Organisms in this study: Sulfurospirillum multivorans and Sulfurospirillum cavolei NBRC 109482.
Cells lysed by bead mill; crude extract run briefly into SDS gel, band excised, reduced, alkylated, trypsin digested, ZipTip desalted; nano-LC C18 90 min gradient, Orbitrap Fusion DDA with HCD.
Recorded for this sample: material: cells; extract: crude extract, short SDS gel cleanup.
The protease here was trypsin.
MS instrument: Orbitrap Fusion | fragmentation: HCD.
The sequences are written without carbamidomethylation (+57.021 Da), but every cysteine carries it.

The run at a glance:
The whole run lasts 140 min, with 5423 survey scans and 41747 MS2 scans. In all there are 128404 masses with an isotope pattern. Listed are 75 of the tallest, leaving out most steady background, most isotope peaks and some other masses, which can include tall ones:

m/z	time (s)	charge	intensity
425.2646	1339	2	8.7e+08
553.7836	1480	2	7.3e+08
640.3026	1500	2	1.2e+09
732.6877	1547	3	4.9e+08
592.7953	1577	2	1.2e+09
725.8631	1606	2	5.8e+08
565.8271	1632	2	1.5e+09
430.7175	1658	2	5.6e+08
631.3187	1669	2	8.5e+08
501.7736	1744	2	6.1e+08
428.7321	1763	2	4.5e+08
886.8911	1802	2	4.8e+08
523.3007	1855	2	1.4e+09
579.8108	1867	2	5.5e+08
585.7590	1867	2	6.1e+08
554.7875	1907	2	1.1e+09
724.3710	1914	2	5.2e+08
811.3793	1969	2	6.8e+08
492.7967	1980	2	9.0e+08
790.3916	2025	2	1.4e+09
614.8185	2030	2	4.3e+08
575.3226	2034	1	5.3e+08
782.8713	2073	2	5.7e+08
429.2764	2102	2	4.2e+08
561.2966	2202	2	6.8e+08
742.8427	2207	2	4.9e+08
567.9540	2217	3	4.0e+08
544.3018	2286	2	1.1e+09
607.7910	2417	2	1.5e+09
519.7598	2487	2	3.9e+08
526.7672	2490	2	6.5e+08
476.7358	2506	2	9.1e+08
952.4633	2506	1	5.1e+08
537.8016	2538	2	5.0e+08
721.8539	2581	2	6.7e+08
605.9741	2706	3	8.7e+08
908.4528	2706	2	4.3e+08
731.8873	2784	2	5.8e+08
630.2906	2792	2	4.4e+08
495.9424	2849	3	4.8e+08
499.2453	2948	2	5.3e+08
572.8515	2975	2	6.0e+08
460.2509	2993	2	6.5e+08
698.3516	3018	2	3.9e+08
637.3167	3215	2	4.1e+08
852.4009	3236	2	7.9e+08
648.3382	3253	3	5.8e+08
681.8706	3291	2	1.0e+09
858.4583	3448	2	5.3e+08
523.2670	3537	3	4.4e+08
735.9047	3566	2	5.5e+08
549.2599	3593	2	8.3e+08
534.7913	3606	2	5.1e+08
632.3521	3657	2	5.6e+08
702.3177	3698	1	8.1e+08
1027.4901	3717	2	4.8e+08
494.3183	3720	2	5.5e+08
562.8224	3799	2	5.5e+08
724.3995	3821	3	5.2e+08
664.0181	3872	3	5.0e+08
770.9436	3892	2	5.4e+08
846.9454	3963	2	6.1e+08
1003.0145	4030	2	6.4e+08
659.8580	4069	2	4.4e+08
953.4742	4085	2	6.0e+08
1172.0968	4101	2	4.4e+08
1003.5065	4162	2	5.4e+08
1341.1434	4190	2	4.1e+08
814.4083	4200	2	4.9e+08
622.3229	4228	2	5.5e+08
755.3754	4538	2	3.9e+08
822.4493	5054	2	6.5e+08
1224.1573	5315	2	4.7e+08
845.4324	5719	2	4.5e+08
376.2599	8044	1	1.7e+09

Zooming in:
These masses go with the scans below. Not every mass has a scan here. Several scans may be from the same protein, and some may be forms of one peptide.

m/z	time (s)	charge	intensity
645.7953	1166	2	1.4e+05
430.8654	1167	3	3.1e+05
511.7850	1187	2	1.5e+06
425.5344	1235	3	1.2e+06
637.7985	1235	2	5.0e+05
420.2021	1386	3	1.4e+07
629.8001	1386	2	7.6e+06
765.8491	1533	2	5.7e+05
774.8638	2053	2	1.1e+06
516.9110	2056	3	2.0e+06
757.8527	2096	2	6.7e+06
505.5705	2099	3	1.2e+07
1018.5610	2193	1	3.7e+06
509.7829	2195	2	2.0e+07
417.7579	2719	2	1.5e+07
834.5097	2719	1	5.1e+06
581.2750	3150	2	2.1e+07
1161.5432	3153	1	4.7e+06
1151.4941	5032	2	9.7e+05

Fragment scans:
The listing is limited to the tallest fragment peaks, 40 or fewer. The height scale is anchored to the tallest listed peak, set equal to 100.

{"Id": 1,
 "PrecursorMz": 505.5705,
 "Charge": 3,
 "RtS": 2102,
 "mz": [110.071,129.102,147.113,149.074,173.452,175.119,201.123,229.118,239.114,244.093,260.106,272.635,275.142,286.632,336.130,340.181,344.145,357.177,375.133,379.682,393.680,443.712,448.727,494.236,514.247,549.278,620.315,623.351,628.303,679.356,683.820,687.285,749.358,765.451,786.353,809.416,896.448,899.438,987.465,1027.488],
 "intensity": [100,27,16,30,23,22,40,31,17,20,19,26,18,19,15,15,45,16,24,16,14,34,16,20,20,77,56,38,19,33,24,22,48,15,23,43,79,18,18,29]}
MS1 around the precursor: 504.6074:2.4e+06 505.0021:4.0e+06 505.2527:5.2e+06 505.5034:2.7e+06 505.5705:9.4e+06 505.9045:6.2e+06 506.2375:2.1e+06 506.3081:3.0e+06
Annotation: 147.11 [y1], 623.35 [y5], 809.42 [y7], 896.45 [y8], 448.73 [y8^2], 1027.49 [y9], 514.25 [y9^2], 628.30 [y11^2], 260.11 [b2], 375.13 [b3], 129.10 [y1-H2O], 683.82 [y12-NH3^2], 357.18 [internal-QDL]
Suggested sequence: MQDLMSGESFNKK (confident)
Protein: Periplasmic protein (SMUL_0737, A0AA86AJU7)
Likely co-fragmented peptide: ESHVHDVIITHEAPNYR, 4+, precursor 505.00. Ions: 175.12 [y1], 549.28 [y4], 620.32 [y5], 749.36 [y6], 987.47 [y8]

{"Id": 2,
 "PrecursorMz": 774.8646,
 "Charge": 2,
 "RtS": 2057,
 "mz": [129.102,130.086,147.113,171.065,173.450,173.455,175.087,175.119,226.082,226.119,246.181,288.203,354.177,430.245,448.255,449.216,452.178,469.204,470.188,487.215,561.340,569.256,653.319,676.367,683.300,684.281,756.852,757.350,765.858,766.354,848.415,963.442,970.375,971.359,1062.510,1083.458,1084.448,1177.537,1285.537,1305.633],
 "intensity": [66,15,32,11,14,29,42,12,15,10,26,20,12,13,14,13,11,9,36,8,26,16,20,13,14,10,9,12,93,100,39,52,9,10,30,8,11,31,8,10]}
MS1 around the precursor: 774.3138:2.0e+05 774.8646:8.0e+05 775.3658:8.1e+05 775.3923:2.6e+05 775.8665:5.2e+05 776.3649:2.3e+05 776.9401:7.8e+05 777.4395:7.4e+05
Annotation: 147.11 [y1], 246.18 [y2], 448.26 [y3], 561.34 [y4], 676.37 [y5], 848.42 [y7], 963.44 [y8], 1062.51 [y9], 1177.54 [y10], 1305.63 [y11], 653.32 [y11^2], 487.22 [b4], 129.10 [y1-H2O], 130.09 [y1-NH3], 430.25 [y3-H2O], 226.08 [b2-H2O], 354.18 [b3-H2O], 469.20 [b4-H2O], 470.19 [b4-NH3], 569.26 [b5-NH3], 683.30 [b6-H2O], 684.28 [b6-NH3], 970.38 [b9-H2O], 971.36 [b9-NH3], 1083.46 [b10-H2O], 1084.45 [b10-NH3], 1285.54 [b11-H2O], 765.86 [p-H2O^2], 766.35 [p-NH3^2]
Suggested sequence: QDKDVDGDDLW(ox)VK (probable)
Protein: Outer membrane porin (SMUL_0636, A0AA86AJX8)

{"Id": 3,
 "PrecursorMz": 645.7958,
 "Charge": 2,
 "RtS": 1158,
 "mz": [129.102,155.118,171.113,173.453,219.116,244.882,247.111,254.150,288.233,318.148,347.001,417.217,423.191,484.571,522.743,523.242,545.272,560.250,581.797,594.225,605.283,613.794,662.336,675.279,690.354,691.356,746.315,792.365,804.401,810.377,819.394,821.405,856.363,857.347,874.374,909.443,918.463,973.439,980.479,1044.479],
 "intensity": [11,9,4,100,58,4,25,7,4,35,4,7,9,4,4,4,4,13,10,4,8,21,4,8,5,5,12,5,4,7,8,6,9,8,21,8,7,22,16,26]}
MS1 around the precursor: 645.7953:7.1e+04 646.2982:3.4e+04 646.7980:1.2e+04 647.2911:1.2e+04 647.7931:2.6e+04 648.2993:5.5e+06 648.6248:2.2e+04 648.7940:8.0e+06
Annotation: 423.19 [y3], 560.25 [y4], 675.28 [y5], 746.32 [y6], 874.37 [y7], 973.44 [y8], 1044.48 [y9], 522.74 [y9^2], 247.11 [b2], 318.15 [b3], 417.22 [b4], 545.27 [b5], 129.10 [y1-H2O], 810.38 [y7-CH4SO], 856.36 [y7-H2O], 857.35 [y7-NH3], 909.44 [y8-CH4SO], 980.48 [y9-CH4SO], 254.15 [b3-CH4SO], 804.40 [b8-CH4SO], 219.12 [a2], 613.79 [p-CH4SO^2], 171.11 [internal-VA], 523.24 [y9^2+i]
Suggested sequence: M(ox)VAVQADHM(ox)EK (confident)
Protein: Periplasmic protein (SMUL_0737, A0AA86AJU7)

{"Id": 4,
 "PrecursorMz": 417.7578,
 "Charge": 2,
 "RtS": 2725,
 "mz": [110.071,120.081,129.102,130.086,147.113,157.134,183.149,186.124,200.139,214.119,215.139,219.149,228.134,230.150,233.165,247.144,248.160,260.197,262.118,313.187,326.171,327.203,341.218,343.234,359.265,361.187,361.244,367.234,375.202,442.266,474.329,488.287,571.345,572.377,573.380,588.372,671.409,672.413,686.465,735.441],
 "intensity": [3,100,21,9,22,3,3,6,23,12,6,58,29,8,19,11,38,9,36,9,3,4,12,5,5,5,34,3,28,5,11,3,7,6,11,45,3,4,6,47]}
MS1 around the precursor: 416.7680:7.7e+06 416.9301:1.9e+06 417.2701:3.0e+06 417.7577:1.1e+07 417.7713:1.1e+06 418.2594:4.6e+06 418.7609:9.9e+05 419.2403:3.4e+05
Annotation: 147.11 [y1], 248.16 [y2], 361.24 [y3], 474.33 [y4], 588.37 [y5], 735.44 [y6], 247.14 [b2], 361.19 [b3], 129.10 [y1-H2O], 130.09 [y1-NH3], 230.15 [y2-H2O], 343.23 [y3-H2O], 571.35 [y5-NH3], 219.15 [a2], 200.14 [internal-NI-CO], 215.14 [internal-LT], 228.13 [internal-NI], 262.12 [internal-FN], 341.22 [internal-NIL], 375.20 [internal-FNI], 442.27 [internal-NILT], 488.29 [internal-FNIL], 120.08 [imm F]
Suggested sequence: VFNILTK (confident)
Protein: Periplasmic protein (SMUL_0737, A0AA86AJU7)

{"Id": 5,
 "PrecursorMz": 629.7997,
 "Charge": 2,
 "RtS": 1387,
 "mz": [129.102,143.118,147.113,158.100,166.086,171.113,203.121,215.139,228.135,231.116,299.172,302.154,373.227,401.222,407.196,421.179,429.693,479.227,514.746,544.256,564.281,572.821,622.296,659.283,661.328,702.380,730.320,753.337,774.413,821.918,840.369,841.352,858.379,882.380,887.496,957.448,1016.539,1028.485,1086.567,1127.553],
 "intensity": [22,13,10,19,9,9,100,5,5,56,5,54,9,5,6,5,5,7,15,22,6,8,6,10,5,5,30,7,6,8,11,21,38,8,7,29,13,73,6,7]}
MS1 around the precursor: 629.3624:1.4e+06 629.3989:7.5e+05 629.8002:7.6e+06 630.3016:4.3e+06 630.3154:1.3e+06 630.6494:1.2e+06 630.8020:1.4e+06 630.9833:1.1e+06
Annotation: 147.11 [y1], 407.20 [y3], 544.26 [y4], 659.28 [y5], 730.32 [y6], 858.38 [y7], 429.69 [y7^2], 957.45 [y8], 479.23 [y8^2], 1028.49 [y9], 514.75 [y9^2], 1127.55 [y10], 564.28 [y10^2], 231.12 [b2], 302.15 [b3], 401.22 [b4], 129.10 [y1-H2O], 840.37 [y7-H2O], 841.35 [y7-NH3], 421.18 [y7-NH3^2], 203.12 [a2], 373.23 [a4], 143.12 [internal-VA-CO], 171.11 [internal-VA], 228.14 [internal-VQ], 299.17 [internal-AVQ]
Suggested sequence: MVAVQADHMEK (confident)
Protein: Periplasmic protein (SMUL_0737, A0AA86AJU7)

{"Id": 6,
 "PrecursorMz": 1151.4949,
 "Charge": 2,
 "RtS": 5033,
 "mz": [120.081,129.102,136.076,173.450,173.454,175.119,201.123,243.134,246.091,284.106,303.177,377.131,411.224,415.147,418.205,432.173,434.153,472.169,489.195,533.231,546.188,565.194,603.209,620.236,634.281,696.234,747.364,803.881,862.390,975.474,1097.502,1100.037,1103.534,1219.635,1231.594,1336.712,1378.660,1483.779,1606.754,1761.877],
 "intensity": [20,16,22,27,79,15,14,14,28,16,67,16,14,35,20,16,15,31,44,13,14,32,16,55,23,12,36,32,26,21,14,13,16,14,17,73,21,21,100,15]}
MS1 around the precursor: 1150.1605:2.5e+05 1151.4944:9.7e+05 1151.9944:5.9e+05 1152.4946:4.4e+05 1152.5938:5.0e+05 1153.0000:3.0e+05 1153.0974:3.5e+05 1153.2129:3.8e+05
Annotation: 175.12 [y1], 303.18 [y2], 418.21 [y3], 533.23 [y4], 634.28 [y5], 747.36 [y6], 862.39 [y7], 975.47 [y8], 1103.53 [y9], 1231.59 [y10], 1378.66 [y11], 1606.75 [y13], 803.88 [y13^2], 246.09 [b3], 377.13 [b4], 565.19 [b6], 696.23 [b7], 120.08 [imm F]
Suggested sequence: GGMMMGMPMFQQLDLTDDQR (confident)
Protein: Periplasmic protein (SMUL_0737, A0AA86AJU7)

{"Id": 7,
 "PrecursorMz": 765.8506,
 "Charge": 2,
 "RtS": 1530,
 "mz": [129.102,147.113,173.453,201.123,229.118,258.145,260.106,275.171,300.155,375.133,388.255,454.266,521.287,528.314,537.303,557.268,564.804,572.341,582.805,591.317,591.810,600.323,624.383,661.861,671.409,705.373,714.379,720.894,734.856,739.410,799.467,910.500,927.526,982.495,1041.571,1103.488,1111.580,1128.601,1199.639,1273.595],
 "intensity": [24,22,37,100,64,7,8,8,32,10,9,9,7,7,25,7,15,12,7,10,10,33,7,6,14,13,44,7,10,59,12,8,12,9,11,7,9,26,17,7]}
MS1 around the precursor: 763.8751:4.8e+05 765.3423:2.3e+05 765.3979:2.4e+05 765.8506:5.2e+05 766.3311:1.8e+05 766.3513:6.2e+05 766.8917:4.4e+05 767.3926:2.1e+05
Relative to scan 1, this peptide measures about 16.00 Da heavier. The peaks in common include scan 1's b2, b3 and y1.
Annotation: 147.11 [y1], 260.11 [b2], 375.13 [b3], 129.10 [y1-H2O]
Suggested sequence: MQDLM(ox)SGESFNKK (probable)
Protein: Periplasmic protein (SMUL_0737, A0AA86AJU7)

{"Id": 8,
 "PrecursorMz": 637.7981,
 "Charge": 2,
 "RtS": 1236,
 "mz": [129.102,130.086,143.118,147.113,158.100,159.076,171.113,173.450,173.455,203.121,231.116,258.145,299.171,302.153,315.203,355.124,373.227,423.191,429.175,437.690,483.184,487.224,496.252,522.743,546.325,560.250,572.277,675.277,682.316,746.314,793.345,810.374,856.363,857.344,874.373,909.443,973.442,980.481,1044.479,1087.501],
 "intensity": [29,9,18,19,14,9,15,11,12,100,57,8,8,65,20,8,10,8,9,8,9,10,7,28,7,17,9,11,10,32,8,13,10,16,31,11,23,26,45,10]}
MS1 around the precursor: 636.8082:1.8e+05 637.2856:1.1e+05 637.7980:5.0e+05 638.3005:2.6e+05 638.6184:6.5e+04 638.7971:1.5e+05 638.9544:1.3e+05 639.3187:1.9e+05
Against scan 3, this peptide measures about 16.00 Da lighter. Recurring here: scan 3's y3, y4, y5, y6, y7, y8, y9 and y9^2. Moved by the same mass: scan 3's b2 to 231.12, b3 to 302.15.
Annotation: 147.11 [y1], 423.19 [y3], 560.25 [y4], 675.28 [y5], 746.31 [y6], 874.37 [y7], 437.69 [y7^2], 973.44 [y8], 487.22 [y8^2], 1044.48 [y9], 522.74 [y9^2], 572.28 [y10^2], 231.12 [b2], 302.15 [b3], 129.10 [y1-H2O], 130.09 [y1-NH3], 258.15 [y2-H2O], 496.25 [y4-CH4SO], 682.32 [y6-CH4SO], 810.37 [y7-CH4SO], 856.36 [y7-H2O], 857.34 [y7-NH3], 429.18 [y7-NH3^2], 909.44 [y8-CH4SO], 980.48 [y9-CH4SO], 203.12 [a2], 143.12 [internal-VA-CO], 171.11 [internal-VA], 299.17 [internal-AVQ]
Suggested sequence: MVAVQADHM(ox)EK (confident)
Protein: Periplasmic protein (SMUL_0737, A0AA86AJU7)

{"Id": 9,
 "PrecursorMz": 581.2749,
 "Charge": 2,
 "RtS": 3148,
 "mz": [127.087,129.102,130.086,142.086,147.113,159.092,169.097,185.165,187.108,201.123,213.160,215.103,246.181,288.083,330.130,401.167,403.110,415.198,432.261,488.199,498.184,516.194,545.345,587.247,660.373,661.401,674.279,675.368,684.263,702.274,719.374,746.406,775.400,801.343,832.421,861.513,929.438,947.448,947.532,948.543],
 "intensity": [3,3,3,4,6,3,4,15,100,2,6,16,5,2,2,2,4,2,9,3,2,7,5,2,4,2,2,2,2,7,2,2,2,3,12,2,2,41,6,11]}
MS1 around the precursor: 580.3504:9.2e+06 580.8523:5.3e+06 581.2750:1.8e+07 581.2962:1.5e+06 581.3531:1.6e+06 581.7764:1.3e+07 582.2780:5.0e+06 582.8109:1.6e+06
Annotation: 147.11 [y1], 246.18 [y2], 432.26 [y3], 545.35 [y4], 660.37 [y5], 775.40 [y6], 832.42 [y7], 947.45 [y8], 215.10 [b2], 330.13 [b3], 129.10 [y1-H2O], 130.09 [y1-NH3], 929.44 [y8-H2O], 187.11 [a2], 288.08 [internal-DGD], 401.17 [internal-GDDL], 403.11 [internal-DGDD], 415.20 [internal-DLW], 159.09 [imm W]
Suggested sequence: DVDGDDLWVK (confident)
Protein: Outer membrane porin (SMUL_0636, A0AA86AJX8)

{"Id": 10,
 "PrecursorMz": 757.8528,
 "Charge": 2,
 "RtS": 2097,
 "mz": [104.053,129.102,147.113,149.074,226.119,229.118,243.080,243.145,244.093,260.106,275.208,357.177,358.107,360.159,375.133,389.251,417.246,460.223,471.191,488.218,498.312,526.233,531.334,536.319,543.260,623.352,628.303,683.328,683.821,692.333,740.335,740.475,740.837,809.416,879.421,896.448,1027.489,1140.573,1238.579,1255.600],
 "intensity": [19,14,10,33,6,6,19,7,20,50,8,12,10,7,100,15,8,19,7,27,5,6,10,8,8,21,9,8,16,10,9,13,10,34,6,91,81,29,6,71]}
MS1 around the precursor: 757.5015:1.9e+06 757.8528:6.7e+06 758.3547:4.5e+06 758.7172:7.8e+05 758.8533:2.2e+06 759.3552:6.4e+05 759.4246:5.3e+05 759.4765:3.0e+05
The same neutral mass as scan 1, at another charge and at about the same time. Shared peaks include scan 1's b2, b3, y1, y5, y7, y8, y9 and y11^2.
Annotation: 147.11 [y1], 275.21 [y2], 389.25 [y3], 536.32 [y4], 623.35 [y5], 809.42 [y7], 896.45 [y8], 1027.49 [y9], 1140.57 [y10], 1255.60 [y11], 628.30 [y11^2], 692.33 [y12^2], 260.11 [b2], 375.13 [b3], 488.22 [b4], 129.10 [y1-H2O], 879.42 [y8-NH3], 1238.58 [y11-NH3], 683.33 [y12-H2O^2], 683.82 [y12-NH3^2], 243.08 [b2-NH3], 358.11 [b3-NH3], 471.19 [b4-NH3], 460.22 [a4], 229.12 [internal-DL], 243.15 [internal-NK], 244.09 [internal-QD], 357.18 [internal-QDL], 360.16 [internal-DLM], 104.05 [imm M]
Suggested sequence: MQDLMSGESFNKK (confident)
Protein: Periplasmic protein (SMUL_0737, A0AA86AJU7)

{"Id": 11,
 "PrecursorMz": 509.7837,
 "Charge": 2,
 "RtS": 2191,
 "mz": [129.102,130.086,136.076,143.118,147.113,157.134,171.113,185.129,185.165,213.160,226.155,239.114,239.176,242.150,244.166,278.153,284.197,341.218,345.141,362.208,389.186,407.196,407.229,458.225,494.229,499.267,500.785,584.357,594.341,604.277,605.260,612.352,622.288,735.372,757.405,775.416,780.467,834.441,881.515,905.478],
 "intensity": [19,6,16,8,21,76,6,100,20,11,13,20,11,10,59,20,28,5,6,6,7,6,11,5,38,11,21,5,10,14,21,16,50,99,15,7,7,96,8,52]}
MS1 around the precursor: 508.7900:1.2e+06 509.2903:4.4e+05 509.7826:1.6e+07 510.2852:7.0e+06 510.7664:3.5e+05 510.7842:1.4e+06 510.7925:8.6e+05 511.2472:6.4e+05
Annotation: 147.11 [y1], 278.15 [y2], 407.20 [y3], 494.23 [y4], 622.29 [y5], 735.37 [y6], 834.44 [y7], 905.48 [y8], 185.13 [b2], 284.20 [b3], 129.10 [y1-H2O], 130.09 [y1-NH3], 389.19 [y3-H2O], 604.28 [y5-H2O], 605.26 [y5-NH3], 157.13 [a2], 143.12 [internal-AV-CO], 171.11 [internal-AV], 185.17 [internal-VL-CO], 213.16 [internal-VL], 242.15 [internal-LQ], 341.22 [internal-VLQ], 345.14 [internal-QSE], 458.23 [internal-LQSE]
Suggested sequence: LAVLQSEMK (confident)
Protein: Periplasmic protein (SMUL_0737, A0AA86AJU7)
Likely co-fragmented peptide: HTIFIYPK, 2+, precursor 509.79. Ions: 239.11 [b2], 244.17 [y2], 407.23 [y3], 499.27 [b4], 612.35 [b5], 775.42 [b6], 780.47 [y6], 881.52 [y7]

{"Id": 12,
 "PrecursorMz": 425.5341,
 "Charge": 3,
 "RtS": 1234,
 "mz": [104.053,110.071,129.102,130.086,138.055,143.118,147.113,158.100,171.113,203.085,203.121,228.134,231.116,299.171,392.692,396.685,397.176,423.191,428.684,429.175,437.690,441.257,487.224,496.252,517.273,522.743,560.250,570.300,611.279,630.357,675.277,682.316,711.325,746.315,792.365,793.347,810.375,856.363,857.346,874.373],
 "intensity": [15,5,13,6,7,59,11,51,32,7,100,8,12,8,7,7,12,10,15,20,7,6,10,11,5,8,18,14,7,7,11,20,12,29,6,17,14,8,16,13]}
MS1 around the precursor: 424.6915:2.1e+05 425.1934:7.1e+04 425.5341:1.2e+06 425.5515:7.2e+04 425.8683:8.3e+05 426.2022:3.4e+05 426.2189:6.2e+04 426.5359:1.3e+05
Same neutral mass as scan 8, at another charge and at about the same time. The peaks in common include that scan's y3, y4, y5, y6, y7, y7^2, y8^2 and y9^2.
Annotation: 147.11 [y1], 423.19 [y3], 560.25 [y4], 675.28 [y5], 746.32 [y6], 874.37 [y7], 437.69 [y7^2], 487.22 [y8^2], 522.74 [y9^2], 231.12 [b2], 129.10 [y1-H2O], 130.09 [y1-NH3], 496.25 [y4-CH4SO], 611.28 [y5-CH4SO], 682.32 [y6-CH4SO], 810.38 [y7-CH4SO], 856.36 [y7-H2O], 857.35 [y7-NH3], 428.68 [y7-H2O^2], 429.18 [y7-NH3^2], 203.12 [a2], 143.12 [internal-VA-CO], 171.11 [internal-VA], 228.13 [internal-VQ], 299.17 [internal-AVQ], 104.05 [imm M], 110.07 [imm H]
Suggested sequence: MVAVQADHM(ox)EK (confident)
Protein: Periplasmic protein (SMUL_0737, A0AA86AJU7)

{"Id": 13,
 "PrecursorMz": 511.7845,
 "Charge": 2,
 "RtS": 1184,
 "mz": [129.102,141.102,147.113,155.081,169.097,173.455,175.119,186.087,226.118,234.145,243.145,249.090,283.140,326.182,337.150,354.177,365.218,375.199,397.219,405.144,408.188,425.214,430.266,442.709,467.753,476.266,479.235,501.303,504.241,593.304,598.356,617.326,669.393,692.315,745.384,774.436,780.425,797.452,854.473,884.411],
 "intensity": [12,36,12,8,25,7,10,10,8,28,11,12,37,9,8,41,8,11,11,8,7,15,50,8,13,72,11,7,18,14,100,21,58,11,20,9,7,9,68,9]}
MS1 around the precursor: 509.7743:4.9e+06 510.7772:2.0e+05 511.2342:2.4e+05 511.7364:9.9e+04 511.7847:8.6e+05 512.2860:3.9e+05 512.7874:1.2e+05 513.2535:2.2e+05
Annotation: 147.11 [y1], 234.15 [y2], 430.27 [y4], 501.30 [y5], 598.36 [y6], 669.39 [y7], 797.45 [y8], 854.47 [y9], 476.27 [y10^2], 169.10 [b2], 226.12 [b3], 354.18 [b4], 425.21 [b5], 593.30 [b7], 129.10 [y1-H2O], 780.43 [y8-NH3], 467.75 [y10-NH3^2], 337.15 [b4-NH3], 408.19 [b5-NH3], 141.10 [a2], 326.18 [a4], 397.22 [a5], 155.08 [internal-PG], 186.09 [internal-GQ], 283.14 [internal-PGQ], 365.22 [internal-PAPV]
Suggested sequence: APGQAPAPVSK (confident)
Protein: Periplasmic protein (SMUL_0737, A0AA86AJU7)
Likely co-fragmented peptide: M(ox)EQLEAER, 2+, precursor 511.23. Ions: 175.12 [y1], 375.20 [y3], 405.14 [b3], 504.24 [y4], 617.33 [y5], 745.38 [y6]

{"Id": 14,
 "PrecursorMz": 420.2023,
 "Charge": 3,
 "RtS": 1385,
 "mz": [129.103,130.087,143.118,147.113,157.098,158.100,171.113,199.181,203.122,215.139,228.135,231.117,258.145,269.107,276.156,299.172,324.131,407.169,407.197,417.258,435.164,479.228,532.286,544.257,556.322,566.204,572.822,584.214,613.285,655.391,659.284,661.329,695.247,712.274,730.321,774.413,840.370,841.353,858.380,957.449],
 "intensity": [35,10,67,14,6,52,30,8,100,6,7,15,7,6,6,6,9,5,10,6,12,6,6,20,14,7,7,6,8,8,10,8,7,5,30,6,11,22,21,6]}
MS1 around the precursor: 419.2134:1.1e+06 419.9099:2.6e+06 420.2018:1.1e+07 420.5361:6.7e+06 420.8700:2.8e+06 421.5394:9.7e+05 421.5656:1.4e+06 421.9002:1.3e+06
The same neutral mass as scan 5, in a different charge state and at about the same time. Recurring here: scan 5's y1, y3, y4, y5, y6, y7, y8 and y8^2.
Annotation: 147.11 [y1], 276.16 [y2], 407.20 [y3], 544.26 [y4], 659.28 [y5], 730.32 [y6], 858.38 [y7], 957.45 [y8], 479.23 [y8^2], 231.12 [b2], 129.10 [y1-H2O], 130.09 [y1-NH3], 258.15 [y2-H2O], 840.37 [y7-H2O], 841.35 [y7-NH3], 203.12 [a2], 143.12 [internal-VA-CO], 171.11 [internal-VA], 228.14 [internal-VQ], 269.11 [internal-HM], 299.17 [internal-AVQ], 324.13 [internal-ADH]
Suggested sequence: MVAVQADHMEK (confident)
Protein: Periplasmic protein (SMUL_0737, A0AA86AJU7)

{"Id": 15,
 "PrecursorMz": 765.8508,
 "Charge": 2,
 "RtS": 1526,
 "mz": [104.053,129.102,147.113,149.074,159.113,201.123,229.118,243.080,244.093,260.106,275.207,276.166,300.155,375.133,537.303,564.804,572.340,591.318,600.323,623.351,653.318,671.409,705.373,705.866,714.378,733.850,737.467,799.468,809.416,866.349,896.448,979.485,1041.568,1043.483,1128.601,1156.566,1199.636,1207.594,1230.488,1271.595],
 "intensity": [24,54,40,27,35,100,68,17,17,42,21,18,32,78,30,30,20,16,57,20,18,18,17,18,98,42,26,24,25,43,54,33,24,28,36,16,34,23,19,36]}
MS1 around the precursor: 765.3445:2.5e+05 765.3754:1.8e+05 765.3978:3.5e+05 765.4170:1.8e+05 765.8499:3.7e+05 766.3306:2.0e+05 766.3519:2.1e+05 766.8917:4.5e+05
Same precursor as scan 7 and at about the same time. Shared peaks include that scan's b2, b3 and y1.
Annotation: 147.11 [y1], 275.21 [y2], 623.35 [y5], 809.42 [y7], 896.45 [y8], 1043.48 [y9], 1156.57 [y10], 1271.60 [y11], 260.11 [b2], 375.13 [b3], 129.10 [y1-H2O], 979.49 [y9-CH4SO], 1207.59 [y11-CH4SO], 243.08 [b2-NH3], 733.85 [p-CH4SO^2], 104.05 [imm M]
Suggested sequence: MQDLM(ox)SGESFNKK (confident)
Protein: Periplasmic protein (SMUL_0737, A0AA86AJU7)

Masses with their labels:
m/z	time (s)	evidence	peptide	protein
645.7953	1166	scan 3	M(ox)VAVQADHM(ox)EK	Periplasmic protein (A0AA86AJU7)
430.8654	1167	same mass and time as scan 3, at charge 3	M(ox)VAVQADHM(ox)EK	Periplasmic protein (A0AA86AJU7)
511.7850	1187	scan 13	APGQAPAPVSK	Periplasmic protein (A0AA86AJU7)
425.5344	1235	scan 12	MVAVQADHM(ox)EK	Periplasmic protein (A0AA86AJU7)
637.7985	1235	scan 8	MVAVQADHM(ox)EK	Periplasmic protein (A0AA86AJU7)
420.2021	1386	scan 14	MVAVQADHMEK	Periplasmic protein (A0AA86AJU7)
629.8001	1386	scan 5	MVAVQADHMEK	Periplasmic protein (A0AA86AJU7)
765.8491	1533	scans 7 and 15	MQDLM(ox)SGESFNKK	Periplasmic protein (A0AA86AJU7)
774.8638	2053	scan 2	QDKDVDGDDLW(ox)VK	Outer membrane porin (A0AA86AJX8)
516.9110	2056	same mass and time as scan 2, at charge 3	QDKDVDGDDLW(ox)VK	Outer membrane porin (A0AA86AJX8)
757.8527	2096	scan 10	MQDLMSGESFNKK	Periplasmic protein (A0AA86AJU7)
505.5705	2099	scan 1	MQDLMSGESFNKK	Periplasmic protein (A0AA86AJU7)
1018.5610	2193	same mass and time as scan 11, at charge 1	LAVLQSEMK	Periplasmic protein (A0AA86AJU7)
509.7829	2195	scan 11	LAVLQSEMK	Periplasmic protein (A0AA86AJU7)
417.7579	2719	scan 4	VFNILTK	Periplasmic protein (A0AA86AJU7)
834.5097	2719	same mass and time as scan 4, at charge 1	VFNILTK	Periplasmic protein (A0AA86AJU7)
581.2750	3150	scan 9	DVDGDDLWVK	Outer membrane porin (A0AA86AJX8)
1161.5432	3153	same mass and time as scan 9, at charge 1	DVDGDDLWVK	Outer membrane porin (A0AA86AJX8)
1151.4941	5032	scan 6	GGMMMGMPMFQQLDLTDDQR	Periplasmic protein (A0AA86AJU7)

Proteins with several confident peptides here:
- Scans 1, 3, 4, 5, 6, 7, 8, 10, 11, 12, 13, 14 and 15: 6 peptides of Periplasmic protein (SMUL_0737, A0AA86AJU7). These scans cover residues 55-74, 77-85, 100-112, 125-142 and 160-170 of its 170 residues.
- Scans 2 and 9: 2 peptides of Outer membrane porin (SMUL_0636, A0AA86AJX8). These scans cover residues 411-423 of its 428 residues.